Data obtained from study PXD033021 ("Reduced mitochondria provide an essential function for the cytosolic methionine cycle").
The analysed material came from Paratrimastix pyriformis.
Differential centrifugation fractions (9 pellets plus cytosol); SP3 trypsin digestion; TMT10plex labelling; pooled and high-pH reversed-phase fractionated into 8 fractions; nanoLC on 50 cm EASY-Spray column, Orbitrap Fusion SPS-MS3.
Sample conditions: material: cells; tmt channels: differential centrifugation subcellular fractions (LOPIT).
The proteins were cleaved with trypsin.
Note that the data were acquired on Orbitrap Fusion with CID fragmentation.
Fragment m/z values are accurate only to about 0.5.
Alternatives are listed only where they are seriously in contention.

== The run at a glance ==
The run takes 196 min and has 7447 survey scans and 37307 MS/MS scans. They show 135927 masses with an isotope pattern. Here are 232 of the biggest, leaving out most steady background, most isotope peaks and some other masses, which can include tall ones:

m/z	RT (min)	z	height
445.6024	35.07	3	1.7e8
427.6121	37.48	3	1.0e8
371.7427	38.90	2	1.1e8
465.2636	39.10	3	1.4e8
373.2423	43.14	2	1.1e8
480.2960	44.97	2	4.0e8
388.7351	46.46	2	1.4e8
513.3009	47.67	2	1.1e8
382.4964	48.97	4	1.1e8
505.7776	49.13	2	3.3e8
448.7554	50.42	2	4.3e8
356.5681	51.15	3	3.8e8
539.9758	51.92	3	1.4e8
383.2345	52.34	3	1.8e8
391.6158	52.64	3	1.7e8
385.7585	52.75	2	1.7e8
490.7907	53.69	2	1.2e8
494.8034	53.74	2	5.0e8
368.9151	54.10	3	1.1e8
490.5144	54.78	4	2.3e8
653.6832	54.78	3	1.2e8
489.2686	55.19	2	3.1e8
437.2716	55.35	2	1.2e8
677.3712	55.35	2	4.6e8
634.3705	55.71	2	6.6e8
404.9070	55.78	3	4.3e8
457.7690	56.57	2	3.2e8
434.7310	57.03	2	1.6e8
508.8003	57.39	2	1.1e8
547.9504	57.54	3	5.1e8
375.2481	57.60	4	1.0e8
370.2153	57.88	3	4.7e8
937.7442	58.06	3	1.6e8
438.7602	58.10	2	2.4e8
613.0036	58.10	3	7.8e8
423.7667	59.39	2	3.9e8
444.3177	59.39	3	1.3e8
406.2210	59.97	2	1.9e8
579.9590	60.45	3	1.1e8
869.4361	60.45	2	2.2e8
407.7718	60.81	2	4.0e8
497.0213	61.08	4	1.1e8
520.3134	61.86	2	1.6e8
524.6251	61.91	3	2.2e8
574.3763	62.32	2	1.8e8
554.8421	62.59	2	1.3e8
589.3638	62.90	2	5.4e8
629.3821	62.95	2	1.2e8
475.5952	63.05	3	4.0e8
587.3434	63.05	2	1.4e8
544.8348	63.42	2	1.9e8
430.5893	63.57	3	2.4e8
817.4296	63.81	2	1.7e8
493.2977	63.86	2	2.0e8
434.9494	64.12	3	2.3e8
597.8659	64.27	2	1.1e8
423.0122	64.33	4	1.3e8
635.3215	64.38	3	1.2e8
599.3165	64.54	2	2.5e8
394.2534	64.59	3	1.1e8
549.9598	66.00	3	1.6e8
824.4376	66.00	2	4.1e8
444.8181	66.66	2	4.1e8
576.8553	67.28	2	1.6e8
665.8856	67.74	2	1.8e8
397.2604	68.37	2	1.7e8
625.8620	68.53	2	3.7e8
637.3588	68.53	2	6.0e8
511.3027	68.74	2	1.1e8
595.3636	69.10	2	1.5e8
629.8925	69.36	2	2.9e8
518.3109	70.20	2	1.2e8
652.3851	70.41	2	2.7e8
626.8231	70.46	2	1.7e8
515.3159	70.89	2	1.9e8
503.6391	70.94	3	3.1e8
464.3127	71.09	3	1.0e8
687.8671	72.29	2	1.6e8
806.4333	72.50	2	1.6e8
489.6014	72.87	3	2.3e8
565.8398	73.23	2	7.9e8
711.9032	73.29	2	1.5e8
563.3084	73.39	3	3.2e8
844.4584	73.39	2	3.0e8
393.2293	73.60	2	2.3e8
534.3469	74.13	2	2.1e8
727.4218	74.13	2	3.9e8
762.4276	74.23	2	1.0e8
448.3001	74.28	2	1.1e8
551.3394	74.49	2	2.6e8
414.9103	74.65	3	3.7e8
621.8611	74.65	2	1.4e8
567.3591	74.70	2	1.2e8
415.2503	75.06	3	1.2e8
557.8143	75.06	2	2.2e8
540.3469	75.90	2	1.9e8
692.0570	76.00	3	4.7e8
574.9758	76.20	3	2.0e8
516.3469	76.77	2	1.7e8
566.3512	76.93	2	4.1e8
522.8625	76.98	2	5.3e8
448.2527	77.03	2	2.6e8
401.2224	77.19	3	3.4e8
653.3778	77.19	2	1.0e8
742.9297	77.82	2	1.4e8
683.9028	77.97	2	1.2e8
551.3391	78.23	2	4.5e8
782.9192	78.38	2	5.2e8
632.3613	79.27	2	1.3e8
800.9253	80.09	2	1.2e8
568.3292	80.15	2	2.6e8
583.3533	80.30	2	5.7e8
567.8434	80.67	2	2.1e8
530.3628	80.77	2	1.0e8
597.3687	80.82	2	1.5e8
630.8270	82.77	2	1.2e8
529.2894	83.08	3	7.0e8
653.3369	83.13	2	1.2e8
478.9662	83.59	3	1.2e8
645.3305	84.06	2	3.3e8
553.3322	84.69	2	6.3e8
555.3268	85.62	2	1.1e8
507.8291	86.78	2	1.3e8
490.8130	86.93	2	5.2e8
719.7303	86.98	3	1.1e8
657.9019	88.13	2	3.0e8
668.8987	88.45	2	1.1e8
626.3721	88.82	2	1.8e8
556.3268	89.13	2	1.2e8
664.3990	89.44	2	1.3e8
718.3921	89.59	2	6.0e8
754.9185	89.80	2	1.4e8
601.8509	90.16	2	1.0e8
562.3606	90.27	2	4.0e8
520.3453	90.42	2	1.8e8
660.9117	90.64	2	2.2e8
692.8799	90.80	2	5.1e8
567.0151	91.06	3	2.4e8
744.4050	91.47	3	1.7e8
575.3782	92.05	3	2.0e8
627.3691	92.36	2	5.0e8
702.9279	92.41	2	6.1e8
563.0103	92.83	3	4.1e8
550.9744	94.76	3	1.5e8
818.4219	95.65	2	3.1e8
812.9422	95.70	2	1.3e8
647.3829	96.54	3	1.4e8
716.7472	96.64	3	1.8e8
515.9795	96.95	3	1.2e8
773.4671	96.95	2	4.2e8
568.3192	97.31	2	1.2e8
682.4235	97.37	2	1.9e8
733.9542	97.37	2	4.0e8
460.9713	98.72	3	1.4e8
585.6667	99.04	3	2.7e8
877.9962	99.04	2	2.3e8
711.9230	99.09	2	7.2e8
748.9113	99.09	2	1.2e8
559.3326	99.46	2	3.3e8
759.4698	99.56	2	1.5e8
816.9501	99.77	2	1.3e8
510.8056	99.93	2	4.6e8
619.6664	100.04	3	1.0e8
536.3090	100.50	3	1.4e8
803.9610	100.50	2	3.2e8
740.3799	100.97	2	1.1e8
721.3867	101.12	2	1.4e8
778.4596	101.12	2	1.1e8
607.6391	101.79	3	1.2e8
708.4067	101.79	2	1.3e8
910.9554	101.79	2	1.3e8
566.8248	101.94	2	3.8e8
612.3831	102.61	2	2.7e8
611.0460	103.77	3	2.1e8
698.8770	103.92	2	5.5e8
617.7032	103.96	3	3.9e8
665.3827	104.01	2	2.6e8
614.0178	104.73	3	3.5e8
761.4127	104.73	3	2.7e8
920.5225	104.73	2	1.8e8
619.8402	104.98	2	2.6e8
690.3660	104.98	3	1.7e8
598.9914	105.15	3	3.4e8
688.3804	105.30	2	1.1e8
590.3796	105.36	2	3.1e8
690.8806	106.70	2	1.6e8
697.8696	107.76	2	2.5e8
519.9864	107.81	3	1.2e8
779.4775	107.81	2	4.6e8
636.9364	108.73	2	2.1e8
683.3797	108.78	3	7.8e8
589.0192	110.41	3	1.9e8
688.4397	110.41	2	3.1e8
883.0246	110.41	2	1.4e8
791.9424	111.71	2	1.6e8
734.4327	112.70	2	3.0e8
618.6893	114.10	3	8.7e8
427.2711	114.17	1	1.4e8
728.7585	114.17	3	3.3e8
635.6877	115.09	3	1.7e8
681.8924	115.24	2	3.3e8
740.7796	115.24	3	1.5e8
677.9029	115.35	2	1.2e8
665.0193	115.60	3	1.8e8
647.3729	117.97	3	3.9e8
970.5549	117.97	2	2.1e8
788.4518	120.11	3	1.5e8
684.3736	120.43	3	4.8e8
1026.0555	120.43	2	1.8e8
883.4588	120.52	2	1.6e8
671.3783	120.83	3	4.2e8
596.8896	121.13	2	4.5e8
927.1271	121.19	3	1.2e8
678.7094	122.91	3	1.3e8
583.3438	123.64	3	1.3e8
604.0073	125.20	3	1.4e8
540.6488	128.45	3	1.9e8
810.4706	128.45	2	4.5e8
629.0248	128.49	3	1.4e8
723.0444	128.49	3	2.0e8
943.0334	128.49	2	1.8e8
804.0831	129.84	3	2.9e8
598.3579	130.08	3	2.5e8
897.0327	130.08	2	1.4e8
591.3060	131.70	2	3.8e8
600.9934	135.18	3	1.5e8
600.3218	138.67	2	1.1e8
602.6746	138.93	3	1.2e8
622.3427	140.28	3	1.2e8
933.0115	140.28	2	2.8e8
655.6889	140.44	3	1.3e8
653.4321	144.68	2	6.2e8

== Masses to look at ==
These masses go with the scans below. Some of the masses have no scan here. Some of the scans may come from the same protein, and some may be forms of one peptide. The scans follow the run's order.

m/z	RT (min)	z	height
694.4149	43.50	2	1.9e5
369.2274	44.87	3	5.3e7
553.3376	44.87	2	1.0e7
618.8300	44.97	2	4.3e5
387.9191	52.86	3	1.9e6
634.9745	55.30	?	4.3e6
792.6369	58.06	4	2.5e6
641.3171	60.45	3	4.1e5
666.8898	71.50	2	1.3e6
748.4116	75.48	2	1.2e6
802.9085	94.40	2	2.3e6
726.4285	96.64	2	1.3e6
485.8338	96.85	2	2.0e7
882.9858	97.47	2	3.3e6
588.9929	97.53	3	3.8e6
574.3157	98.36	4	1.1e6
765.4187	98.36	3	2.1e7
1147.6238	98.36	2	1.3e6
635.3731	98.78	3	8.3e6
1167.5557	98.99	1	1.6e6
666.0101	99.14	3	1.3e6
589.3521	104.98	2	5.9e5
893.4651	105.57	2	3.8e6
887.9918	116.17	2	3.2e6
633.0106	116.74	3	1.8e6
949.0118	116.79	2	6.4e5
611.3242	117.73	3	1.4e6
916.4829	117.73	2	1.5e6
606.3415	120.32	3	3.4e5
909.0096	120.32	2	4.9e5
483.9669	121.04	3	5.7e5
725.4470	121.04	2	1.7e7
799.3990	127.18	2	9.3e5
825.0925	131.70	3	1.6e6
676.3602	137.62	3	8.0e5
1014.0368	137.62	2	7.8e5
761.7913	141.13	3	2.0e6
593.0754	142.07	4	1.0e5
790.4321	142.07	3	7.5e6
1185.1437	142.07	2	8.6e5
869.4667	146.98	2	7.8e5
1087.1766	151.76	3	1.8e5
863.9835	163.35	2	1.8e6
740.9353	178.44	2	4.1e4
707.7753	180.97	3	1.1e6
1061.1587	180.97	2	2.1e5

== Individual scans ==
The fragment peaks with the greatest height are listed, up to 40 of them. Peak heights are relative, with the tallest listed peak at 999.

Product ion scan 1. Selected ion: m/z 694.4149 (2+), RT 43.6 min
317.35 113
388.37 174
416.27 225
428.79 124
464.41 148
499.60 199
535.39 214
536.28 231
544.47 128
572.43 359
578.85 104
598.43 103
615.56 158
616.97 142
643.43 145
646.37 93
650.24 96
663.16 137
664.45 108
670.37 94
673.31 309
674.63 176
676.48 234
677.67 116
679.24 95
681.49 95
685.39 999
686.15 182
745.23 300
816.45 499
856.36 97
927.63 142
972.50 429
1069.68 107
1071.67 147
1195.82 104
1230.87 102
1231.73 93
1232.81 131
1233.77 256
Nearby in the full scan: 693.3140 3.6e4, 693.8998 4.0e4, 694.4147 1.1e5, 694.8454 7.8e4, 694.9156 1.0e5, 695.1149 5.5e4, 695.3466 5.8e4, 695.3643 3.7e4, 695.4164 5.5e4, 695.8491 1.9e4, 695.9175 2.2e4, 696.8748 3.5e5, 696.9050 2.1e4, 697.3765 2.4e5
Proposed peptide: no confident match

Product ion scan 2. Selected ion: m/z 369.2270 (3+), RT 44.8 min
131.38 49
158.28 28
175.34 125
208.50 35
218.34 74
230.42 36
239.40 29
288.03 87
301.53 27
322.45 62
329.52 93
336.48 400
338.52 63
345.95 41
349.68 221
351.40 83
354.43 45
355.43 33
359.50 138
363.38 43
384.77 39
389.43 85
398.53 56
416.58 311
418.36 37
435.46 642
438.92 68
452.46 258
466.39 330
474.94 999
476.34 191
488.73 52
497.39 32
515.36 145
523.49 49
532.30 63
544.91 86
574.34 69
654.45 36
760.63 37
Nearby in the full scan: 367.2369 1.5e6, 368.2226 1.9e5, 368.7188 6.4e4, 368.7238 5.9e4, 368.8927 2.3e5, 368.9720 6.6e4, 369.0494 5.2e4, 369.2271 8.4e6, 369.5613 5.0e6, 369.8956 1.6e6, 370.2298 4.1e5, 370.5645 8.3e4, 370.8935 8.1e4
Proposed peptide: [+229.1629]-VSVRPYR (90%)
From: Dolichyl-diphosphooligosaccharide--protein glycosyltransferase 48 kDa subunit (PAPYR_4005, A0ABQ8UM99)
Identified fragments:
- 158.28: y1-NH3+
- 175.34: y1+
- 218.34: y3++
- 301.53: a1+
- 329.52: b1+
- 336.48: b4++
- 338.52: y2+
- 345.95: y5++
- 389.43: y6++
- 398.53: b2-H2O+
- 416.58: b2+
- 435.46: y3+
- 466.39: b6++
- 515.36: b3+
- 760.63: y6-NH3+

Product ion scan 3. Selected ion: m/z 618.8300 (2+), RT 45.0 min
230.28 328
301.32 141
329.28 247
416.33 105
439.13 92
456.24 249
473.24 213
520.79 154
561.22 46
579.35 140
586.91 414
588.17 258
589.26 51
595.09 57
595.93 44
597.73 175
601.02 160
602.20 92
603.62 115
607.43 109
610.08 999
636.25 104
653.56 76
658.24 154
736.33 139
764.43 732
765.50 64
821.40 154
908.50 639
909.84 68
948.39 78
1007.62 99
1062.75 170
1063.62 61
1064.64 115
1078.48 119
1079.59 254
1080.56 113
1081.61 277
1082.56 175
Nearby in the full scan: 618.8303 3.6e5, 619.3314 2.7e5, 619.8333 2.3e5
Proposed peptide: [+229.1629]-VSYGQPSNR (99%)
From: Methyltransferase type 11 domain-containing protein (PAPYR_6439, A0ABQ8UF84)
Identified fragments:
- 301.32: a1+ or y5++
- 329.28: b1+
- 416.33: b2+
- 456.24: y4-NH3+
- 473.24: y4+
- 561.22: b3-H2O+
- 579.35: b3+
- 610.08: prec-H2O++
- 636.25: b4+
- 658.24: y6+
- 764.43: b5+
- 765.50: b5+ isotope
- 821.40: y7+
- 908.50: y8+
- 948.39: b7+

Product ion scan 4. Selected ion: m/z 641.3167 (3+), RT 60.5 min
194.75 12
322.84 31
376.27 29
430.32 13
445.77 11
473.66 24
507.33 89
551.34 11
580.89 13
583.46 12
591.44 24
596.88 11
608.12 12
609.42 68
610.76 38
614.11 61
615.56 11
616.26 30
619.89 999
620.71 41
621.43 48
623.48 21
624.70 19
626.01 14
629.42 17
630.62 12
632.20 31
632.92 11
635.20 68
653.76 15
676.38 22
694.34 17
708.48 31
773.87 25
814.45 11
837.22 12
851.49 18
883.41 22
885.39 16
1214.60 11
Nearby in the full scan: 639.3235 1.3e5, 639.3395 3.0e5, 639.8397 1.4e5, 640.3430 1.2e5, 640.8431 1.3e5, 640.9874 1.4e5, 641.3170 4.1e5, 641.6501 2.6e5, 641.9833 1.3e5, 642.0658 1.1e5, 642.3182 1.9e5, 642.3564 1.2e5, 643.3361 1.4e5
Proposed peptide: [+229.1629]-AEADNC[+57.0215]M[+15.9949]AGLHMK[+229.1629] (90%)
From: RNA-binding protein BRN1 (PAPYR_11762, A0ABQ8U4S7)
Identified fragments:
- 322.84: y3++
- 376.27: y1+
- 507.33: y2+
- 616.26: b4+
- 708.48: b11++
- 773.87: b12++

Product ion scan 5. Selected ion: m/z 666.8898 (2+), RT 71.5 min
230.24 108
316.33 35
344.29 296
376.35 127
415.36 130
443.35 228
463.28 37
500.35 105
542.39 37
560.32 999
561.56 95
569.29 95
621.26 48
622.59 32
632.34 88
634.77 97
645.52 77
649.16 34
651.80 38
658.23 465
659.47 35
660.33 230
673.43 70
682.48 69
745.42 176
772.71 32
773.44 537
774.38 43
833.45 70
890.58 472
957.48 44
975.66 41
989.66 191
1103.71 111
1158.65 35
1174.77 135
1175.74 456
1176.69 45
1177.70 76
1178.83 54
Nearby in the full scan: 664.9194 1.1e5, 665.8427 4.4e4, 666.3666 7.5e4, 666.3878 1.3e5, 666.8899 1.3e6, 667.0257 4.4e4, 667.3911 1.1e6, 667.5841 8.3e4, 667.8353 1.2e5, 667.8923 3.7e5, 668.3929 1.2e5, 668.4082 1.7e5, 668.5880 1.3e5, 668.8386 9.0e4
Proposed peptide: [+229.1629]-NVGC[+57.0215]IPSK[+229.1629] (99%)
From: Glycine cleavage system protein L (PAPYR_5544, A0ABQ8UH81)
Identified fragments:
- 316.33: a1+
- 344.29: b1+
- 376.35: y1+
- 415.36: a2+
- 443.35: b2+
- 463.28: y2+
- 500.35: b3+
- 542.39: y3-H2O+
- 560.32: y3+
- 632.34: a4+
- 658.23: prec-H2O++
- 660.33: b4+
- 673.43: y4+
- 745.42: a5+
- 773.44: b5+
- 774.38: b5+ isotope
- 833.45: y5+
- 890.58: y6+
- 957.48: b7+
- 989.66: y7+

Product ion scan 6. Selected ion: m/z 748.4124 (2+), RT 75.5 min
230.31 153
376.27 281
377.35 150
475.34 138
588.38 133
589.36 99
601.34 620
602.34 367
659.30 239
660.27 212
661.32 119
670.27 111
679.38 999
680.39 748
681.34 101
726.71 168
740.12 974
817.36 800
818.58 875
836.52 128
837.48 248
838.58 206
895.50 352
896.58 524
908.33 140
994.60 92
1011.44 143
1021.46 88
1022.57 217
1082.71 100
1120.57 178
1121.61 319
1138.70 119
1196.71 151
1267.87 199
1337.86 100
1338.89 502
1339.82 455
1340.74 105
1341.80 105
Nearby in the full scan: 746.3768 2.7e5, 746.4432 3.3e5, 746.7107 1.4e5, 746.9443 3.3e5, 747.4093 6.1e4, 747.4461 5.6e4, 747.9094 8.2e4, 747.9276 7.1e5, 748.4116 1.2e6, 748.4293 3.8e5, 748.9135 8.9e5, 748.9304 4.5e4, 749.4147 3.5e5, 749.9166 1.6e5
Proposed peptide: [+229.1629]-ANADTDGFVK[+229.1629] (90%)
From: Glycine cleavage system protein L (PAPYR_5544, A0ABQ8UH81)
Identified fragments:
- 376.27: y1+
- 475.34: y2+
- 601.34: b4+
- 679.38: y4+
- 817.36: b6+
- 895.50: y6+
- 1021.46: b8+
- 1120.57: b9+

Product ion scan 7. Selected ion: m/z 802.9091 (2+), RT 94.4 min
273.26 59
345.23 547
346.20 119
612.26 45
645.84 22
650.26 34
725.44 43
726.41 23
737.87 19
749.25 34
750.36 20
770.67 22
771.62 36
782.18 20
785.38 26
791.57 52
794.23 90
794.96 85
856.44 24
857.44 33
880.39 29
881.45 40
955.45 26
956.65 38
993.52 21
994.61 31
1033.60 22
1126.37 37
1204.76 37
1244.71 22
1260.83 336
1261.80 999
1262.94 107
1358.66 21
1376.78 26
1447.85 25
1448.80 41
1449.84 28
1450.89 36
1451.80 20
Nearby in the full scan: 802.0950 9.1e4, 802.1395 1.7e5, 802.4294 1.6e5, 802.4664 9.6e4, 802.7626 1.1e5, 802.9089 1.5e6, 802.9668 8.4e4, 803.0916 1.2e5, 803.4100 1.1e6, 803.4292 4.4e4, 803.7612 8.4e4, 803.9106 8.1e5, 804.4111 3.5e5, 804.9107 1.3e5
Proposed peptide: [+229.1629]-N[+0.9840]GPILMVGC[+57.0215]GNSR (80%); alternatively something else (20%)
From: Methyltransferase type 11 domain-containing protein (PAPYR_6439, A0ABQ8UF84), if the peptide is right
Identified fragments:
- 345.23: b1+
- 612.26: b4+
- 650.26: y6+
- 725.44: b5+
- 726.41: b5+ isotope
- 749.25: y7+
- 750.36: y7+ isotope
- 794.23: prec-H2O++
- 856.44: b6+
- 880.39: y8+
- 955.45: b7+
- 993.52: y9+
- 994.61: b8-H2O+
- 1260.83: y12+

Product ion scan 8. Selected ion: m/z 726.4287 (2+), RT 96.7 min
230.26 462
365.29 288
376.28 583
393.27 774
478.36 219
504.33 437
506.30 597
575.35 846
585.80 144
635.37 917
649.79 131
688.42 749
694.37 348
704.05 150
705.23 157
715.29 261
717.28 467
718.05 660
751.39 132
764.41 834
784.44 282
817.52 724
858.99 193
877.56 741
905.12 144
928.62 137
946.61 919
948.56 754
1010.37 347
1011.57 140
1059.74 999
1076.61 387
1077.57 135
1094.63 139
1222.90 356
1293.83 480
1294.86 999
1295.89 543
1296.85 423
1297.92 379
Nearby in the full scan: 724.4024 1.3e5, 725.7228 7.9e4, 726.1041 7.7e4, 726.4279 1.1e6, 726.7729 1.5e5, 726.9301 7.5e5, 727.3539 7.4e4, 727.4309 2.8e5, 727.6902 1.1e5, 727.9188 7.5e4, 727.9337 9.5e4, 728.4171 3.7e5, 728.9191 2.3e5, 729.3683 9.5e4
Proposed peptide: [+229.1629]-YIEELAQK[+229.1629] (99%)
From: Clu domain-containing protein (PAPYR_4620, A0ABQ8UJD3)
Identified fragments:
- 365.29: a1+
- 376.28: y1+
- 393.27: b1+
- 478.36: a2+
- 504.33: y2+
- 506.30: b2+
- 575.35: y3+
- 635.37: b3+
- 688.42: y4+
- 717.28: prec-H2O++
- 764.41: b4+
- 817.52: y5+
- 877.56: b5+
- 928.62: y6-H2O+
- 946.61: y6+
- 948.56: b6+
- 1059.74: y7+
- 1076.61: b7+
- 1077.57: b7+ isotope

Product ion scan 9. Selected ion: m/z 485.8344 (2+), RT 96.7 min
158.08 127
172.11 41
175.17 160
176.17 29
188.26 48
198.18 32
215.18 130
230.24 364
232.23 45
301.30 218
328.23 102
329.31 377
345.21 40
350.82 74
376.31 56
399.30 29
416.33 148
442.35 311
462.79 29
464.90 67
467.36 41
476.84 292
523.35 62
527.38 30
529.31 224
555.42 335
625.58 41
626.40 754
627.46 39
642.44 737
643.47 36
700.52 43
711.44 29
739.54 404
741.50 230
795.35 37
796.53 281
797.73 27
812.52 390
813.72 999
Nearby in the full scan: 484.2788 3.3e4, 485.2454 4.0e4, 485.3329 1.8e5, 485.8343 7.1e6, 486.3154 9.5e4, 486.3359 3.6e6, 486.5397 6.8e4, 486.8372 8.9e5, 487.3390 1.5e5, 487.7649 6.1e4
Proposed peptide: [+229.1629]-VLIAIGR (95%)
From: Glycine cleavage system protein L (PAPYR_5544, A0ABQ8UH81)
Identified fragments:
- 158.08: y1-NH3+
- 175.17: y1+
- 215.18: y2-NH3+
- 232.23: y2+
- 301.30: a1+
- 328.23: y3-NH3+
- 329.31: b1+
- 345.21: y3+
- 399.30: y4-NH3+
- 416.33: y4+
- 442.35: b2+
- 476.84: prec-H2O++
- 527.38: a3+
- 529.31: y5+
- 555.42: b3+
- 626.40: b4+
- 627.46: b4+ isotope
- 642.44: y6+
- 643.47: y6+ isotope
- 739.54: b5+
- 796.53: b6+

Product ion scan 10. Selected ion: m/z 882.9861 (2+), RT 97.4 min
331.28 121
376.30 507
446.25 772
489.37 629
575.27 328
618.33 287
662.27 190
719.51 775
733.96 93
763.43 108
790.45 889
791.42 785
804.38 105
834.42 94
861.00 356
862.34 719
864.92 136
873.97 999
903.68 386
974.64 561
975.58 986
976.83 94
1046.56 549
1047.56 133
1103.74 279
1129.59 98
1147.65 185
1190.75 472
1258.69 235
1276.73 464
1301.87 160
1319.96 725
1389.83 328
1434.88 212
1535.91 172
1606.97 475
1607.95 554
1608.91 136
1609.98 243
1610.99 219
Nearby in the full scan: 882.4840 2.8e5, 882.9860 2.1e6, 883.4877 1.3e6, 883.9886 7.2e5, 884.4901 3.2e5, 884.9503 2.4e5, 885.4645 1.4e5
Proposed peptide: [+229.1629]-TDESEALATELK[+229.1629] (99%)
From: Ras-related protein Rab-23 (PAPYR_172, A0ABQ8UZG0)
Identified fragments:
- 331.28: b1+
- 376.30: y1+
- 446.25: b2+
- 489.37: y2+
- 575.27: b3+
- 618.33: y3+
- 662.27: b4+
- 719.51: y4+
- 763.43: a5+
- 790.45: y5+
- 834.42: a6+
- 862.34: b6+
- 873.97: prec-H2O++
- 903.68: y6+
- 974.64: y7+
- 975.58: b7+
- 1046.56: b8+
- 1047.56: b8+ isotope
- 1103.74: y8+
- 1129.59: b9-H2O+
- 1147.65: b9+
- 1190.75: y9+
- 1258.69: b10-H2O+
- 1276.73: b10+
- 1319.96: y10+
- 1389.83: b11+
- 1434.88: y11+

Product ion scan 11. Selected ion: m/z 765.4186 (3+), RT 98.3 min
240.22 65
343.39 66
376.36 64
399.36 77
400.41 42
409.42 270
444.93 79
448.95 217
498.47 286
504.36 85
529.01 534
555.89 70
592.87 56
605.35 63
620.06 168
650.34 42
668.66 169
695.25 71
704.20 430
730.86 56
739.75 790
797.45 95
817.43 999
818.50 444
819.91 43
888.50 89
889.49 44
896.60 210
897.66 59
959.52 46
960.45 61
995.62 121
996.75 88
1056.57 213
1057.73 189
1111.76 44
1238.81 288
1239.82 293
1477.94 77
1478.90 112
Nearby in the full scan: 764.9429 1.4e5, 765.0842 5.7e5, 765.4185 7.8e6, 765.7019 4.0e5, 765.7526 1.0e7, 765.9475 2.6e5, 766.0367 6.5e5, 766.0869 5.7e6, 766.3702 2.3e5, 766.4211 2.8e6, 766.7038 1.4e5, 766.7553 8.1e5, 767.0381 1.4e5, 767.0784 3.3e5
Proposed peptide: [+229.1629]-LDPNQVVDQPAAPDTGAK[+229.1629] (99%)
From: Vacuolar ATPase assembly integral membrane protein VMA21 homolog (PAPYR_4995, A0ABQ8UIY3)
Identified fragments:
- 343.39: b1+
- 376.36: y1+
- 399.36: b5++
- 409.42: y6++
- 444.93: y7++
- 448.95: b6++
- 498.47: b7++
- 504.36: y3+
- 529.01: y9++
- 555.89: b8++
- 592.87: y10++
- 605.35: y4+
- 620.06: b9++
- 650.34: y11++
- 668.66: b10++
- 704.20: b11++
- 739.75: b12++
- 797.45: b5+
- 817.43: y6+
- 818.50: y6+ isotope
- 888.50: y7+
- 889.49: y7+ isotope
- 896.60: b6+
- 897.66: b6+ isotope
- 959.52: y8+
- 995.62: b7+
- 996.75: b7+ isotope
- 1056.57: y9+
- 1238.81: b9+
- 1477.94: b12+

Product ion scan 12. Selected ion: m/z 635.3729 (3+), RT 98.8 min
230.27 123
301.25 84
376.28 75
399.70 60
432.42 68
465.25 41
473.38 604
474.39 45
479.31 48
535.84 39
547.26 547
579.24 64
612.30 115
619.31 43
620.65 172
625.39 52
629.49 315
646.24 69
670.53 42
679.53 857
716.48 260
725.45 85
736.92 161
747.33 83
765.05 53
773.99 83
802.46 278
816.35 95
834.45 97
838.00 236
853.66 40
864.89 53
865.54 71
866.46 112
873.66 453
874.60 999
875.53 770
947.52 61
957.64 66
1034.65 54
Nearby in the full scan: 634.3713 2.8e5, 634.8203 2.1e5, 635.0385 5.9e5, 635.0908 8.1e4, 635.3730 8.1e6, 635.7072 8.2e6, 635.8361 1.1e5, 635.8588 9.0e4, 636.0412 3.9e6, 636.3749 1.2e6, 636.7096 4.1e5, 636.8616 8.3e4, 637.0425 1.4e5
Proposed peptide: [+229.1629]-AMDVTSLSQLRPK[+229.1629] (99%)
From: Defective in cullin neddylation protein (PAPYR_654, A0ABQ8UU55)
Identified fragments:
- 301.25: b1+
- 376.28: y1+
- 432.42: b2+
- 465.25: b7-H2O++
- 473.38: y2+
- 479.31: y6++
- 535.84: y7++
- 547.26: b3+
- 579.24: y8++
- 629.49: y3+
- 646.24: b4+
- 670.53: y10-H2O++
- 679.53: y10++
- 716.48: b11++
- 725.45: y4-NH3+
- 736.92: y11++
- 747.33: b5+
- 765.05: b12++
- 802.46: y12++
- 816.35: b6-H2O+
- 834.45: b6+
- 853.66: y5-NH3+
- 947.52: b7+
- 957.64: y6+
- 1034.65: b8+

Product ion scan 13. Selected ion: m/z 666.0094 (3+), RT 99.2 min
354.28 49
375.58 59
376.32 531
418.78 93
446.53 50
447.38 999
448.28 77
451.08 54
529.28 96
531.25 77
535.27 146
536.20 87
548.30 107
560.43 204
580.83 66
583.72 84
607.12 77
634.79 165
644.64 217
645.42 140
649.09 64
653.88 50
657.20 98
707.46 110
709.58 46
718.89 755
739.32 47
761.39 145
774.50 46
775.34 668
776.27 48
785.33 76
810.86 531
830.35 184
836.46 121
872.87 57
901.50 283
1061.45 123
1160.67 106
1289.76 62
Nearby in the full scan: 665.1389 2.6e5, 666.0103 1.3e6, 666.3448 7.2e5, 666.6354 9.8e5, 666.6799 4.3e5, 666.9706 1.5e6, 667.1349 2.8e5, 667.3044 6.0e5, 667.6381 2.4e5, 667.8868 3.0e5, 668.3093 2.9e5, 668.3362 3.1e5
Proposed peptide: [+229.1629]-AEEDGVAC[+57.0215]VEM[+15.9949]IAK[+229.1629] (99%)
From: Glycine cleavage system protein L (PAPYR_5544, A0ABQ8UH81)
Identified fragments:
- 354.28: y4++
- 376.32: y1+
- 418.78: y5++
- 447.38: y2+
- 448.28: y2+ isotope
- 548.30: y7++
- 560.43: y3+
- 580.83: b9++
- 583.72: y8++
- 707.46: y4+
- 718.89: b11++
- 775.34: b12++
- 810.86: b13++
- 830.35: b6+
- 836.46: y5+
- 901.50: b7+
- 1061.45: b8+
- 1160.67: b9+
- 1289.76: b10+

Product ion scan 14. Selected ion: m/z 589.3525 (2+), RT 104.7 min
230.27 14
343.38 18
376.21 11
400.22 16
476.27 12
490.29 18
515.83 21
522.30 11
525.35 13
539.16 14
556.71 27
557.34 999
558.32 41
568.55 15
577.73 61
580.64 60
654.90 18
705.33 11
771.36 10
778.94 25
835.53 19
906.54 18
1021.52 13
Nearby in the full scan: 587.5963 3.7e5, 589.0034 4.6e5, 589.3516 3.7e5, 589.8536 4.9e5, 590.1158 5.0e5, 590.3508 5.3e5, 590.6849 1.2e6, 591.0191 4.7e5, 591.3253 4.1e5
Proposed peptide: [+229.1629]-LFVGM[+15.9949]LPR (90%)
From: RNA-binding protein BRN1 (PAPYR_11762, A0ABQ8U4S7)
Identified fragments:
- 580.64: prec-H2O++

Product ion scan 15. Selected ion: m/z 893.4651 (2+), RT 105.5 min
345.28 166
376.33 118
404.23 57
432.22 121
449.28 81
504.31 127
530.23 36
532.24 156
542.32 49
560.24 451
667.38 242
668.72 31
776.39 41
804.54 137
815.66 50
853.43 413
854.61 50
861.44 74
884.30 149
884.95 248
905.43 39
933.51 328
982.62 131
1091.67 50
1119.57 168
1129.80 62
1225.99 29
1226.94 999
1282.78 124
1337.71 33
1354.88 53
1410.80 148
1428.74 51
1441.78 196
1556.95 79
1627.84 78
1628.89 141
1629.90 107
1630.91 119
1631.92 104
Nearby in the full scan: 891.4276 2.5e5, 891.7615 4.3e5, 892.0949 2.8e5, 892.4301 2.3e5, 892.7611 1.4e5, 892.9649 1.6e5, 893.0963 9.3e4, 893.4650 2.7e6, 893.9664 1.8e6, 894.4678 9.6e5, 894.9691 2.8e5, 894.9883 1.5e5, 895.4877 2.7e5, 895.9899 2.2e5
Proposed peptide: [+229.1629]-DSQPFEWYQK[+229.1629] (99%)
From: Methyltransferase type 11 domain-containing protein (PAPYR_6439, A0ABQ8UF84)
Identified fragments:
- 345.28: b1+
- 376.33: y1+
- 404.23: a2+
- 432.22: b2+
- 504.31: y2+
- 532.24: a3+
- 542.32: b3-H2O+
- 560.24: b3+
- 667.38: y3+
- 776.39: a5+
- 804.54: b5+
- 853.43: y4+
- 854.61: y4+ isotope
- 884.30: prec-H2O++
- 905.43: a6+
- 933.51: b6+
- 982.62: y5+
- 1091.67: a7+
- 1119.57: b7+
- 1129.80: y6+
- 1226.94: y7+
- 1282.78: b8+
- 1337.71: y8-NH3+
- 1354.88: y8+
- 1410.80: b9+
- 1441.78: y9+

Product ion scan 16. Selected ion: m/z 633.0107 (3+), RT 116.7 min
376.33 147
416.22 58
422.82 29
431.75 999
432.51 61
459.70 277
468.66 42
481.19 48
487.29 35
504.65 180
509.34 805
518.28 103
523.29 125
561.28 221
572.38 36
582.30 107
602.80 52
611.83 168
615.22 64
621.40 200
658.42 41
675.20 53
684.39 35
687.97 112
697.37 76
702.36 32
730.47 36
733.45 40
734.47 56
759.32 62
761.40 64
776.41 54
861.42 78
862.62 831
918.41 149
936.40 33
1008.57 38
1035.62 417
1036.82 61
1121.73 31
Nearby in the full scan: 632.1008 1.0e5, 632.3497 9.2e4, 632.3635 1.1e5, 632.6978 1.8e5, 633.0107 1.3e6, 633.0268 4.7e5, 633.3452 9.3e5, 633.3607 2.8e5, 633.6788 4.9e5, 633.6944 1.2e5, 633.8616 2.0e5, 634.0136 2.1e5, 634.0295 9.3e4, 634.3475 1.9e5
Proposed peptide: [+229.1629]-GGN[+0.9840]GVSFSVPEIM[+15.9949]K[+229.1629] (95%)
From: Glycine cleavage system protein L (PAPYR_5544, A0ABQ8UH81)
Identified fragments:
- 376.33: y1+
- 431.75: y5++
- 459.70: b8-H2O++
- 509.34: b9-H2O++
- 518.28: b9++
- 523.29: y2+
- 615.22: b5+
- 684.39: b6-H2O+
- 687.97: b12++
- 702.36: b6+
- 761.40: b13++
- 862.62: y5+
- 918.41: b8-H2O+
- 936.40: b8+
- 1035.62: b9+
- 1036.82: b9+ isotope

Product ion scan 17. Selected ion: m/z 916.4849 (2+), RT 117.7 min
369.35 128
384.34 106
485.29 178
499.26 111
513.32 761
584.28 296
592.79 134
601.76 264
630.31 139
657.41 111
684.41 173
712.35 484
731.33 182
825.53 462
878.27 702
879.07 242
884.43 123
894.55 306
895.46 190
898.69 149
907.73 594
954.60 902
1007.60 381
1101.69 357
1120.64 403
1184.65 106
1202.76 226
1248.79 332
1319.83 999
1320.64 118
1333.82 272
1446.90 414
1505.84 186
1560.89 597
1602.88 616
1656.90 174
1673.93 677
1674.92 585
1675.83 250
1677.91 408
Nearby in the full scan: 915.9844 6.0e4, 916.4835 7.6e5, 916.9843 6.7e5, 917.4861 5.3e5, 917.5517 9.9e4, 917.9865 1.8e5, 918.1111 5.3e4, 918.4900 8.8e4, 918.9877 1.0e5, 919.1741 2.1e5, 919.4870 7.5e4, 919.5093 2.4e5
Proposed peptide: [+229.1629]-PGEAQLEFTMLNPR (99%)
From: Dolichyl-diphosphooligosaccharide--protein glycosyltransferase 48 kDa subunit (PAPYR_4005, A0ABQ8UM99)
Identified fragments:
- 369.35: y3-NH3+
- 384.34: b2+
- 485.29: a3+
- 499.26: y4+
- 513.32: b3+
- 584.28: b4+
- 630.31: y5+
- 684.41: a5+
- 712.35: b5+
- 731.33: y6+
- 825.53: b6+
- 878.27: y7+
- 907.73: prec-H2O++
- 954.60: b7+
- 1007.60: y8+
- 1101.69: b8+
- 1120.64: y9+
- 1184.65: b9-H2O+
- 1202.76: b9+
- 1248.79: y10+
- 1319.83: y11+
- 1320.64: y11+ isotope
- 1333.82: b10+
- 1446.90: b11+
- 1505.84: y13+
- 1560.89: b12+

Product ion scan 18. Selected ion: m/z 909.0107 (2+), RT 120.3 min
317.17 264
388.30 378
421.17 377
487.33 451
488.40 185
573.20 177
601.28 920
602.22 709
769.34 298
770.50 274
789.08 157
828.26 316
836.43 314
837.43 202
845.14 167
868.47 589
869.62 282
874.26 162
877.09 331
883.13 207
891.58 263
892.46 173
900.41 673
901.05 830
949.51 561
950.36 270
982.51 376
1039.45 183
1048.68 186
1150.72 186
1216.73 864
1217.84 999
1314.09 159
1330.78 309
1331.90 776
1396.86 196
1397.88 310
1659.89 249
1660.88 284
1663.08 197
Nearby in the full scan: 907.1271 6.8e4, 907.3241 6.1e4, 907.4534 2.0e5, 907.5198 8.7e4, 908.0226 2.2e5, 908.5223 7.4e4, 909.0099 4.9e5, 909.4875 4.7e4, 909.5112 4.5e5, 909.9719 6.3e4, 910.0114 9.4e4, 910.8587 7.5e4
Proposed peptide: [+229.1629]-SAVNPAVLSVNDFVR (99%)
From: Dolichyl-diphosphooligosaccharide--protein glycosyltransferase 48 kDa subunit (PAPYR_4005, A0ABQ8UM99)
Identified fragments:
- 317.17: b1+
- 388.30: b2+
- 421.17: y3+
- 487.33: b3+
- 488.40: b3+ isotope
- 573.20: a4+
- 601.28: b4+
- 769.34: b6+
- 836.43: y7+
- 837.43: y7+ isotope
- 868.47: b7+
- 869.62: b7+ isotope
- 900.41: prec-H2O++
- 949.51: y8+
- 950.36: y8+ isotope
- 1048.68: y9+
- 1150.72: b10-NH3+
- 1216.73: y11+
- 1330.78: y12+
- 1396.86: b12+

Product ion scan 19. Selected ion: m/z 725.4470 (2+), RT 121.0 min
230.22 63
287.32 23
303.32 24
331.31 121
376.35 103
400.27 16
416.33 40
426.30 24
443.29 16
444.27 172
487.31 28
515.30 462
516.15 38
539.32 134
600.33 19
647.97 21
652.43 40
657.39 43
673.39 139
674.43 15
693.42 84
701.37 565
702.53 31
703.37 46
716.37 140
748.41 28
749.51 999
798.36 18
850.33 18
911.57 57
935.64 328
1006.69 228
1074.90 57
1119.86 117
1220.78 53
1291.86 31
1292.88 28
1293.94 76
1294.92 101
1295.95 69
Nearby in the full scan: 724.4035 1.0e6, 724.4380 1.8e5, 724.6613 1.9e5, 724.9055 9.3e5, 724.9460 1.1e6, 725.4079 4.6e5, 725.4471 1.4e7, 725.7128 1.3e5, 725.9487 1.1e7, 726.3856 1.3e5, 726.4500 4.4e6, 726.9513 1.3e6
Proposed peptide: [+229.1629]-TIAWPLYK[+229.1629] (99%)
From: Eukaryotic translation initiation factor 2 subunit alpha (PAPYR_1925, A0ABQ8UTP2)
Identified fragments:
- 303.32: a1+
- 331.31: b1+
- 376.35: y1+
- 416.33: a2+
- 426.30: b2-H2O+
- 444.27: b2+
- 487.31: a3+
- 515.30: b3+
- 516.15: b3+ isotope
- 539.32: y2+
- 652.43: y3+
- 673.39: a4+
- 701.37: b4+
- 702.53: b4+ isotope
- 716.37: prec-H2O++
- 749.51: y4+
- 798.36: b5+
- 911.57: b6+
- 935.64: y5+
- 1006.69: y6+
- 1074.90: b7+
- 1119.86: y7+

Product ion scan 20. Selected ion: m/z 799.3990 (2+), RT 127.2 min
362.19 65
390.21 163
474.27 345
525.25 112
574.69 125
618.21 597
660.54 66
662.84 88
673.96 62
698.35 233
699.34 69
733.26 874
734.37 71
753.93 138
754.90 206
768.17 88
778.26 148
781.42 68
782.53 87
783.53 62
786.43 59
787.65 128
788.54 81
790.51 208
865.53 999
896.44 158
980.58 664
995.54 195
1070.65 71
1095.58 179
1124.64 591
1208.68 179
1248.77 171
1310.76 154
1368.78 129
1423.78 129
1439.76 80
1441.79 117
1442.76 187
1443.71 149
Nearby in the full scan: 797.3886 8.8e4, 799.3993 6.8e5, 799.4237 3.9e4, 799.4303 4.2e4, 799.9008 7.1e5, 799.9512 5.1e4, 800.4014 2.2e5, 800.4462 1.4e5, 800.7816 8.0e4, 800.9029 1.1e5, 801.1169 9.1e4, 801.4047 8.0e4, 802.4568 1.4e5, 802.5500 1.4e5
Proposed peptide: [+229.1629]-C[+57.0215]IDDYVEWIR (99%)
From: Defective in cullin neddylation protein (PAPYR_654, A0ABQ8UU55)
Identified fragments:
- 362.19: a1+
- 390.21: b1+
- 474.27: y3+
- 618.21: b3+
- 733.26: b4+
- 734.37: b4+ isotope
- 790.51: prec-H2O++
- 865.53: y6+
- 896.44: b5+
- 980.58: y7+
- 995.54: b6+
- 1095.58: y8+
- 1124.64: b7+
- 1208.68: y9+
- 1310.76: b8+
- 1423.78: b9+

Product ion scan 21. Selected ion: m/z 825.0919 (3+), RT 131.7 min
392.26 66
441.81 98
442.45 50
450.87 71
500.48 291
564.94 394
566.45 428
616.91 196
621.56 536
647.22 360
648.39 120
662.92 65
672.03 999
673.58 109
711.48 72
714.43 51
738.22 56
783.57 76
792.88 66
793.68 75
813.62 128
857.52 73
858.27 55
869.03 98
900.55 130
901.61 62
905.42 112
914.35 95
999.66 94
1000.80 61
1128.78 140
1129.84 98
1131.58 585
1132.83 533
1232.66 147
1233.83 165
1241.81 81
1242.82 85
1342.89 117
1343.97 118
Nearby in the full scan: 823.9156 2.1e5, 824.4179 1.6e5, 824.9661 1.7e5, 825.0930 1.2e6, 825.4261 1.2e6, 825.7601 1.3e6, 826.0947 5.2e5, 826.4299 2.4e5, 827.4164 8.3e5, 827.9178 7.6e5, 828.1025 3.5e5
Proposed peptide: [+229.1629]-LGSQVSVVELTPNC[+57.0215]LPEMDR (90%)
From: Glycine cleavage system protein L (PAPYR_5544, A0ABQ8UH81)
Identified fragments:
- 450.87: b7++
- 500.48: b8++
- 564.94: b9++
- 566.45: y9++
- 616.91: y10++
- 621.56: b10++
- 647.22: y5+
- 648.39: y5+ isotope
- 662.92: b11-H2O++
- 672.03: b11++
- 673.58: y11++
- 711.48: b12-H2O++
- 714.43: b5+
- 738.22: y12++
- 783.57: b6-H2O+
- 857.52: b14++
- 900.55: b7+
- 901.61: b7+ isotope
- 914.35: b15++
- 999.66: b8+
- 1000.80: b8+ isotope
- 1128.78: b9+
- 1129.84: b9+ isotope
- 1131.58: y9+
- 1232.66: y10+
- 1241.81: b10+
- 1342.89: b11+
- 1343.97: b11+ isotope

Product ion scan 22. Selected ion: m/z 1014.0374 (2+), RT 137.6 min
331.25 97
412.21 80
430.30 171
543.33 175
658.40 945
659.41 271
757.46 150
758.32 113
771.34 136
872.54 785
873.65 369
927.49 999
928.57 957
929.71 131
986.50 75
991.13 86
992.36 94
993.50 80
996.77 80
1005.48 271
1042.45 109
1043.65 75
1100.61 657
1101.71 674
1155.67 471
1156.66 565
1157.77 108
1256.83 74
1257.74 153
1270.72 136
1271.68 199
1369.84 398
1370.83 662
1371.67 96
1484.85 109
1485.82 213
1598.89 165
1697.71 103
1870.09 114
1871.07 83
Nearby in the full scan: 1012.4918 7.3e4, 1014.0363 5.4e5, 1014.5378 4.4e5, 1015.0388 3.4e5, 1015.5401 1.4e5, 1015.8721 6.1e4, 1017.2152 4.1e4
Proposed peptide: [+229.1629]-TVLDVDLN[+0.9840]GVYSAQFR (98%)
From: Dolichyl-diphosphooligosaccharide--protein glycosyltransferase 48 kDa subunit (PAPYR_4005, A0ABQ8UM99)
Identified fragments:
- 331.25: b1+
- 412.21: b2-H2O+
- 430.30: b2+
- 543.33: b3+
- 658.40: b4+
- 659.41: b4+ isotope
- 757.46: b5+
- 771.34: y6+
- 872.54: b6+
- 873.65: b6+ isotope
- 927.49: y8+
- 1042.45: y9+
- 1043.65: y9+ isotope
- 1100.61: b8+
- 1155.67: y10+
- 1256.83: b10+
- 1270.72: y11+
- 1369.84: y12+
- 1484.85: y13+

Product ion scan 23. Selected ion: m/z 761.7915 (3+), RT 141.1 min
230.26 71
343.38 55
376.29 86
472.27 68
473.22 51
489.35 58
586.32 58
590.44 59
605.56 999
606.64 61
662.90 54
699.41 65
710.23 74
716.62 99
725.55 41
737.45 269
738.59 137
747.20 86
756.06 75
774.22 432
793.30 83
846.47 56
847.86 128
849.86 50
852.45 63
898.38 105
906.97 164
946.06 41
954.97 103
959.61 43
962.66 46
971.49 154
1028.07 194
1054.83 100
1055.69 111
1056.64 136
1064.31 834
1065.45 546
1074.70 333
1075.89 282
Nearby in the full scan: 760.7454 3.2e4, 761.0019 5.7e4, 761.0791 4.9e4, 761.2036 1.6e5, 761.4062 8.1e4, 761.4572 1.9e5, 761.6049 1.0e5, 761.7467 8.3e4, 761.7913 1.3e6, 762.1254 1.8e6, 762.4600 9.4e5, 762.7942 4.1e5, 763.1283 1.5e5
Proposed peptide: [+229.1629]-LENLFLDK[+229.1629]DFTLK[+229.1629] (99%)
From: Nuak2 protein (PAPYR_6908, A0ABQ8UFK6)
Identified fragments:
- 343.38: b1+
- 376.29: y1+
- 472.27: b2+
- 489.35: y2+
- 586.32: b3+
- 590.44: y3+
- 605.56: y6++
- 662.90: y7++
- 699.41: b4+
- 716.62: b8++
- 737.45: y4+
- 738.59: y4+ isotope
- 756.06: prec-H2O+++
- 774.22: b9++
- 793.30: y9++
- 846.47: b5+
- 847.86: b10++
- 849.86: y10++
- 852.45: y5+
- 898.38: b11++
- 906.97: y11++
- 954.97: b12++
- 959.61: b6+
- 971.49: y12++
- 1056.64: b7-H2O+
- 1074.70: b7+
- 1075.89: b7+ isotope

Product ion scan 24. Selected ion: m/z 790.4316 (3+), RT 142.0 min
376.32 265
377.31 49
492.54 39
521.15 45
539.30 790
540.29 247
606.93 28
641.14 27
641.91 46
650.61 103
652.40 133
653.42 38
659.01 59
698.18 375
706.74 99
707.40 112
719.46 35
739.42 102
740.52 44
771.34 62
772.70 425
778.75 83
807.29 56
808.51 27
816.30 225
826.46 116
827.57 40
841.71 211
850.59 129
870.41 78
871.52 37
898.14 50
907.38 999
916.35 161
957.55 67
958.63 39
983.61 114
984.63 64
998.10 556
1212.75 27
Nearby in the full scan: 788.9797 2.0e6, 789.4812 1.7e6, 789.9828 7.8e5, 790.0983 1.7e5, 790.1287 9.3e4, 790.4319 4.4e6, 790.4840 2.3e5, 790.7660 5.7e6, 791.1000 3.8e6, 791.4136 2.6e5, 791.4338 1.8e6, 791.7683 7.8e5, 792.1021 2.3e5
Proposed peptide: [+229.1629]-QNLGEVLGGDSLMSSLYK[+229.1629] (99%)
From: Transmembrane 9 superfamily member (PAPYR_2327, A0ABQ8UQ47)
Identified fragments:
- 376.32: y1+
- 377.31: y1+ isotope
- 539.30: y2+
- 540.29: y2+ isotope
- 606.93: b10++
- 650.61: b11++
- 652.40: y3+
- 653.42: y3+ isotope
- 698.18: b12-H2O++
- 706.74: b12++
- 739.42: y4+
- 740.52: y4+ isotope
- 771.34: b5+
- 772.70: b13++
- 816.30: b14++
- 826.46: y5+
- 827.57: y5+ isotope
- 850.59: b15-H2O++
- 870.41: b6+
- 871.52: b6+ isotope
- 916.35: b16++
- 957.55: y6+
- 958.63: y6+ isotope
- 983.61: b7+
- 984.63: b7+ isotope
- 1212.75: b10+

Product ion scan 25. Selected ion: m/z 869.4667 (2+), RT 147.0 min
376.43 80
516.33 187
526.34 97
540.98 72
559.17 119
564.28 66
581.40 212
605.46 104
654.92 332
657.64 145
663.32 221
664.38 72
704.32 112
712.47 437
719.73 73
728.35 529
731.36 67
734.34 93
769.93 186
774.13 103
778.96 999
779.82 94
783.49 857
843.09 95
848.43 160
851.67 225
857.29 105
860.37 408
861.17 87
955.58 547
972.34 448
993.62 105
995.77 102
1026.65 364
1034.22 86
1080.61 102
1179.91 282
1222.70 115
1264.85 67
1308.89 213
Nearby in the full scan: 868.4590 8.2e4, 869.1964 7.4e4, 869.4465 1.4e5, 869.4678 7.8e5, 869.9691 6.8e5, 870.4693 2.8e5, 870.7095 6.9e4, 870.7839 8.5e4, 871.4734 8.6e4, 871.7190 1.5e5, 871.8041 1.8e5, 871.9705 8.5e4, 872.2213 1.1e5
Proposed peptide: [+229.1629]-ANTPVAPLSVEFTY (99%)
From: Transmembrane 9 superfamily member (PAPYR_2327, A0ABQ8UQ47)
Identified fragments:
- 516.33: b3+
- 559.17: y4+
- 712.47: b5+
- 728.35: y6-NH3+
- 783.49: b6+
- 860.37: prec-H2O++
- 955.58: y8+
- 993.62: b8+
- 1026.65: y9+
- 1080.61: b9+
- 1222.70: y11+
- 1308.89: b11+

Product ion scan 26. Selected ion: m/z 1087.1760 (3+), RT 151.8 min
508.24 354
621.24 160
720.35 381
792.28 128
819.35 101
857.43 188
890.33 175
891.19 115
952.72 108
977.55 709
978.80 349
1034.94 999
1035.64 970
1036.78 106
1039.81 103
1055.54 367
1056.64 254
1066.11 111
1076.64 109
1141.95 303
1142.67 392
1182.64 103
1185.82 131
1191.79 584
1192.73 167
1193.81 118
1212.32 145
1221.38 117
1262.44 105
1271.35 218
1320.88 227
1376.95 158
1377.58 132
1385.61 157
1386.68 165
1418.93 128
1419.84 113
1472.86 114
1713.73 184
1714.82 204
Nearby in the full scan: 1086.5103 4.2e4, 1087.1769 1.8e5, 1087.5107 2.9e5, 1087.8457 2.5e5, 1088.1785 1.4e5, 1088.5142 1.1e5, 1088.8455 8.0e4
Proposed peptide: [+229.1629]-MTEDMNDDGFSQIQNIDVSAVVIDAM[+15.9949]R (99%)
From: Methyltransferase type 11 domain-containing protein (PAPYR_6439, A0ABQ8UF84)
Identified fragments:
- 508.24: y4+
- 621.24: y5+
- 720.35: y6+
- 819.35: y7+ or b5-H2O+
- 857.43: b13++
- 977.55: y9+
- 978.80: b15++
- 1034.94: b16++
- 1076.64: y10+
- 1141.95: b18++
- 1185.82: b19++
- 1191.79: y11+
- 1192.73: y11+ isotope
- 1212.32: y22++ or b20-H2O++
- 1221.38: b20++ or b9-NH3+
- 1376.95: b23++
- 1385.61: b10+
- 1386.68: b10+ isotope
- 1713.73: b13+
- 1714.82: b13+ isotope

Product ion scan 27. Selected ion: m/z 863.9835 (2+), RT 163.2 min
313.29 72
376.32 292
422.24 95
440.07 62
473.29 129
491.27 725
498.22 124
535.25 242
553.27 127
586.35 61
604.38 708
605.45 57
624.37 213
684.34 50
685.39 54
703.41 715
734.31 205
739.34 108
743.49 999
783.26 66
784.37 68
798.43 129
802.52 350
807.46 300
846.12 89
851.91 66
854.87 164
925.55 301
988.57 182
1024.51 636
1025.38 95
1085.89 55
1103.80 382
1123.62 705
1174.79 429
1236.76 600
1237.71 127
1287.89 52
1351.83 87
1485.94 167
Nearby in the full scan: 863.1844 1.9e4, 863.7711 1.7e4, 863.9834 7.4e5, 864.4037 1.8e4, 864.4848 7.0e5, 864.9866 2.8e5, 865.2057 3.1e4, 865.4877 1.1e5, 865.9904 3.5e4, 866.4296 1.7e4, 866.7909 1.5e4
Proposed peptide: [+42.0106]-AQPTLADWVVLDK[+229.1629] (99%)
From: Nuak2 protein (PAPYR_6908, A0ABQ8UFK6)
Identified fragments:
- 376.32: y1+
- 422.24: b4-H2O+
- 440.07: b4+
- 473.29: y2-H2O+
- 491.27: y2+
- 535.25: b5-H2O+
- 553.27: b5+
- 586.35: y3-H2O+
- 604.38: y3+
- 605.45: y3+ isotope
- 624.37: b6+
- 685.39: y4-H2O+
- 703.41: y4+
- 739.34: b7+
- 743.49: y11++
- 798.43: y12-H2O++
- 802.52: y5+
- 807.46: y12++
- 854.87: prec-H2O++
- 925.55: b8+
- 988.57: y6+
- 1024.51: b9+
- 1025.38: b9+ isotope
- 1103.80: y7+
- 1123.62: b10+
- 1174.79: y8+
- 1236.76: b11+
- 1237.71: b11+ isotope
- 1287.89: y9+
- 1351.83: b12+
- 1485.94: y11+

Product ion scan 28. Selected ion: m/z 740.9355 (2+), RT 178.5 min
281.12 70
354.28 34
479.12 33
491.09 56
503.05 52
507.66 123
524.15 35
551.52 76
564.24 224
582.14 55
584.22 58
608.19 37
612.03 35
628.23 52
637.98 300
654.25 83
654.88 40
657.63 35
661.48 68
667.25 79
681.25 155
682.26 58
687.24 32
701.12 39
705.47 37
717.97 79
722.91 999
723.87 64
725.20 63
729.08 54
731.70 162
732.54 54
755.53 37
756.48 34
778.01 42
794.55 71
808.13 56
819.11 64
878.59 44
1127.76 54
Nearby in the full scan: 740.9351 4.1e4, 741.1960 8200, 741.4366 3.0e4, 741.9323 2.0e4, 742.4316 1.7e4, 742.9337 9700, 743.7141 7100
Proposed peptide: [+229.1629]-VIAAPLYGLFST (85%); alternatively something else (15%)
From: Eukaryotic translation initiation factor 2 subunit alpha (PAPYR_1925, A0ABQ8UTP2)
Identified fragments:
- 354.28: y3+
- 524.15: y5+
- 584.22: b4+
- 681.25: b5+
- 682.26: b5+ isotope
- 687.24: y6+
- 731.70: prec-H2O++
- 794.55: b6+
- 1127.76: b9+

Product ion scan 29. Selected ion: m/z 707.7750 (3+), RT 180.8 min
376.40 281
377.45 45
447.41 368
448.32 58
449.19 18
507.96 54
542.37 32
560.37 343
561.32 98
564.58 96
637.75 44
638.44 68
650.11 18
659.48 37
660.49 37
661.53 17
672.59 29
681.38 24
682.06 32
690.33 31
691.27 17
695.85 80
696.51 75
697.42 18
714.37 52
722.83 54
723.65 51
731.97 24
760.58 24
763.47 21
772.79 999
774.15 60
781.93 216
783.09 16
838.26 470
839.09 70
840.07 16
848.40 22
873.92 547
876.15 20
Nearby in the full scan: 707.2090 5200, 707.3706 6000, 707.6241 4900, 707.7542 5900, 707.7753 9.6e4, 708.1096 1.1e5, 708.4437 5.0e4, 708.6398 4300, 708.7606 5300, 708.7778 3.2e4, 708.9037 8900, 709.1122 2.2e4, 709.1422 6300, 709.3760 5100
Proposed peptide: [+229.1629]-VIAAPLYGLFSTVLAK[+229.1629] (90%)
From: Eukaryotic translation initiation factor 2 subunit alpha (PAPYR_1925, A0ABQ8UTP2)
Identified fragments:
- 376.40: y1+
- 377.45: y1+ isotope
- 447.41: y2+
- 448.32: y2+ isotope
- 507.96: b8++
- 560.37: y3+
- 561.32: y3+ isotope
- 564.58: b9++
- 659.48: y4+
- 731.97: b12++
- 760.58: y5+
- 772.79: b13-H2O++
- 781.93: b13++
- 838.26: b14++
- 873.92: b15++

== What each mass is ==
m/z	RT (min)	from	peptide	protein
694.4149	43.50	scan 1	not assigned	-
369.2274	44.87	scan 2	[+229.1629]-VSVRPYR	Dolichyl-diphosphooligosaccharide--protein glycosyltransferase 48 kDa subunit (A0ABQ8UM99)
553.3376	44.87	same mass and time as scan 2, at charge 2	[+229.1629]-VSVRPYR	Dolichyl-diphosphooligosaccharide--protein glycosyltransferase 48 kDa subunit (A0ABQ8UM99)
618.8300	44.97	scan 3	[+229.1629]-VSYGQPSNR	Methyltransferase type 11 domain-containing protein (A0ABQ8UF84)
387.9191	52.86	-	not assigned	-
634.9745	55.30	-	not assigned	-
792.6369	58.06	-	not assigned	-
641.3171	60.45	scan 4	[+229.1629]-AEADNC[+57.0215]M[+15.9949]AGLHMK[+229.1629]	RNA-binding protein BRN1 (A0ABQ8U4S7)
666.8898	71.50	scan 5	[+229.1629]-NVGC[+57.0215]IPSK[+229.1629]	Glycine cleavage system protein L (A0ABQ8UH81)
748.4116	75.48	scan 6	[+229.1629]-ANADTDGFVK[+229.1629]	Glycine cleavage system protein L (A0ABQ8UH81)
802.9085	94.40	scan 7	[+229.1629]-N[+0.9840]GPILMVGC[+57.0215]GNSR (uncertain)	Methyltransferase type 11 domain-containing protein (A0ABQ8UF84), if the peptide is right
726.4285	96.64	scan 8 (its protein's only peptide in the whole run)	[+229.1629]-YIEELAQK[+229.1629]	Clu domain-containing protein (A0ABQ8UJD3) (rests on one peptide)
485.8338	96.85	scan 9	[+229.1629]-VLIAIGR	Glycine cleavage system protein L (A0ABQ8UH81)
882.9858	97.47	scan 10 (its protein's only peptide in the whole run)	[+229.1629]-TDESEALATELK[+229.1629]	Ras-related protein Rab-23 (A0ABQ8UZG0) (rests on one peptide)
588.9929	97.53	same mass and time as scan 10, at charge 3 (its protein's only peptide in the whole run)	[+229.1629]-TDESEALATELK[+229.1629]	Ras-related protein Rab-23 (A0ABQ8UZG0) (rests on one peptide)
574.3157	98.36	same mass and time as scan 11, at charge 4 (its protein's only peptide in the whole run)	[+229.1629]-LDPNQVVDQPAAPDTGAK[+229.1629]	Vacuolar ATPase assembly integral membrane protein VMA21 homolog (A0ABQ8UIY3) (rests on one peptide)
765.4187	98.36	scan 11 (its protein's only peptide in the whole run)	[+229.1629]-LDPNQVVDQPAAPDTGAK[+229.1629]	Vacuolar ATPase assembly integral membrane protein VMA21 homolog (A0ABQ8UIY3) (rests on one peptide)
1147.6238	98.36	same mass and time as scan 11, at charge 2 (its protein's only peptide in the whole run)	[+229.1629]-LDPNQVVDQPAAPDTGAK[+229.1629]	Vacuolar ATPase assembly integral membrane protein VMA21 homolog (A0ABQ8UIY3) (rests on one peptide)
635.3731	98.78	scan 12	[+229.1629]-AMDVTSLSQLRPK[+229.1629]	Defective in cullin neddylation protein (A0ABQ8UU55)
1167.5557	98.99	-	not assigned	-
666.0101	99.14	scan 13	[+229.1629]-AEEDGVAC[+57.0215]VEM[+15.9949]IAK[+229.1629]	Glycine cleavage system protein L (A0ABQ8UH81)
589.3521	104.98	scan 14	[+229.1629]-LFVGM[+15.9949]LPR	RNA-binding protein BRN1 (A0ABQ8U4S7)
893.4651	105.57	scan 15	[+229.1629]-DSQPFEWYQK[+229.1629]	Methyltransferase type 11 domain-containing protein (A0ABQ8UF84)
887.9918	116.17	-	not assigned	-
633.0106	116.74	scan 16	[+229.1629]-GGN[+0.9840]GVSFSVPEIM[+15.9949]K[+229.1629]	Glycine cleavage system protein L (A0ABQ8UH81)
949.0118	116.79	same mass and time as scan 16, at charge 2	[+229.1629]-GGN[+0.9840]GVSFSVPEIM[+15.9949]K[+229.1629]	Glycine cleavage system protein L (A0ABQ8UH81)
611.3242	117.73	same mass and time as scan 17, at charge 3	[+229.1629]-PGEAQLEFTMLNPR	Dolichyl-diphosphooligosaccharide--protein glycosyltransferase 48 kDa subunit (A0ABQ8UM99)
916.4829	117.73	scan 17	[+229.1629]-PGEAQLEFTMLNPR	Dolichyl-diphosphooligosaccharide--protein glycosyltransferase 48 kDa subunit (A0ABQ8UM99)
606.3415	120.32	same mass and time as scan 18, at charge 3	[+229.1629]-SAVNPAVLSVNDFVR	Dolichyl-diphosphooligosaccharide--protein glycosyltransferase 48 kDa subunit (A0ABQ8UM99)
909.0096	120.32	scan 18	[+229.1629]-SAVNPAVLSVNDFVR	Dolichyl-diphosphooligosaccharide--protein glycosyltransferase 48 kDa subunit (A0ABQ8UM99)
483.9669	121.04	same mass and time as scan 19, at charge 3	[+229.1629]-TIAWPLYK[+229.1629]	Eukaryotic translation initiation factor 2 subunit alpha (A0ABQ8UTP2)
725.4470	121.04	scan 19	[+229.1629]-TIAWPLYK[+229.1629]	Eukaryotic translation initiation factor 2 subunit alpha (A0ABQ8UTP2)
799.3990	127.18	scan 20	[+229.1629]-C[+57.0215]IDDYVEWIR	Defective in cullin neddylation protein (A0ABQ8UU55)
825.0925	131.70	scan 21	[+229.1629]-LGSQVSVVELTPNC[+57.0215]LPEMDR	Glycine cleavage system protein L (A0ABQ8UH81)
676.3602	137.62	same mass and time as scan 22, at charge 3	[+229.1629]-TVLDVDLN[+0.9840]GVYSAQFR	Dolichyl-diphosphooligosaccharide--protein glycosyltransferase 48 kDa subunit (A0ABQ8UM99)
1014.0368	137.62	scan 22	[+229.1629]-TVLDVDLN[+0.9840]GVYSAQFR	Dolichyl-diphosphooligosaccharide--protein glycosyltransferase 48 kDa subunit (A0ABQ8UM99)
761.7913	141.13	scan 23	[+229.1629]-LENLFLDK[+229.1629]DFTLK[+229.1629]	Nuak2 protein (A0ABQ8UFK6)
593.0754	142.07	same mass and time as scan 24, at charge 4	[+229.1629]-QNLGEVLGGDSLMSSLYK[+229.1629]	Transmembrane 9 superfamily member (A0ABQ8UQ47)
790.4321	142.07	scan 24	[+229.1629]-QNLGEVLGGDSLMSSLYK[+229.1629]	Transmembrane 9 superfamily member (A0ABQ8UQ47)
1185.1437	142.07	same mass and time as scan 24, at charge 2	[+229.1629]-QNLGEVLGGDSLMSSLYK[+229.1629]	Transmembrane 9 superfamily member (A0ABQ8UQ47)
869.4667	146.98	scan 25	[+229.1629]-ANTPVAPLSVEFTY	Transmembrane 9 superfamily member (A0ABQ8UQ47)
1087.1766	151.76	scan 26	[+229.1629]-MTEDMNDDGFSQIQNIDVSAVVIDAM[+15.9949]R	Methyltransferase type 11 domain-containing protein (A0ABQ8UF84)
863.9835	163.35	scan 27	[+42.0106]-AQPTLADWVVLDK[+229.1629]	Nuak2 protein (A0ABQ8UFK6)
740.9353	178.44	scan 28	[+229.1629]-VIAAPLYGLFST	Eukaryotic translation initiation factor 2 subunit alpha (A0ABQ8UTP2)
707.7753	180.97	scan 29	[+229.1629]-VIAAPLYGLFSTVLAK[+229.1629]	Eukaryotic translation initiation factor 2 subunit alpha (A0ABQ8UTP2)
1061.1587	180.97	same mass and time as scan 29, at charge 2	[+229.1629]-VIAAPLYGLFSTVLAK[+229.1629]	Eukaryotic translation initiation factor 2 subunit alpha (A0ABQ8UTP2)

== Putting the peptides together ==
- Scans 2, 17, 18 and 22: 4 peptides of Dolichyl-diphosphooligosaccharide--protein glycosyltransferase 48 kDa subunit (PAPYR_4005, A0ABQ8UM99). These scans cover residues 270-284, 307-320, 323-338 and 366-372 of its 415 residues.
- Scans 3, 15 and 26: 3 peptides of Methyltransferase type 11 domain-containing protein (PAPYR_6439, A0ABQ8UF84). These scans cover residues 17-26, 55-81 and 149-157 of its 217 residues. Scan 7 may belong here too.
- Scans 4 and 14: 2 peptides of RNA-binding protein BRN1 (PAPYR_11762, A0ABQ8U4S7). These scans cover residues 63-75 and 101-108 of its 453 residues.
- Scans 5, 6, 9, 13, 16 and 21: 6 peptides of Glycine cleavage system protein L (PAPYR_5544, A0ABQ8UH81). These scans cover residues 42-49, 72-85, 195-214, 292-298, 349-362 and 416-425 of its 493 residues.
- Scans 12 and 20: 2 peptides of Defective in cullin neddylation protein (PAPYR_654, A0ABQ8UU55). These scans cover residues 205-217 and 323-332 of its 344 residues.
- Scans 19, 28 and 29: 3 peptides of Eukaryotic translation initiation factor 2 subunit alpha (PAPYR_1925, A0ABQ8UTP2). These scans cover residues 130-137 and 223-238 of its 348 residues.
- Scans 23 and 27: 2 peptides of Nuak2 protein (PAPYR_6908, A0ABQ8UFK6). These scans cover residues 2-14 and 134-146 of its 449 residues.
- Scans 24 and 25: 2 peptides of Transmembrane 9 superfamily member (PAPYR_2327, A0ABQ8UQ47). These scans cover residues 69-86 and 189-202 of its 592 residues.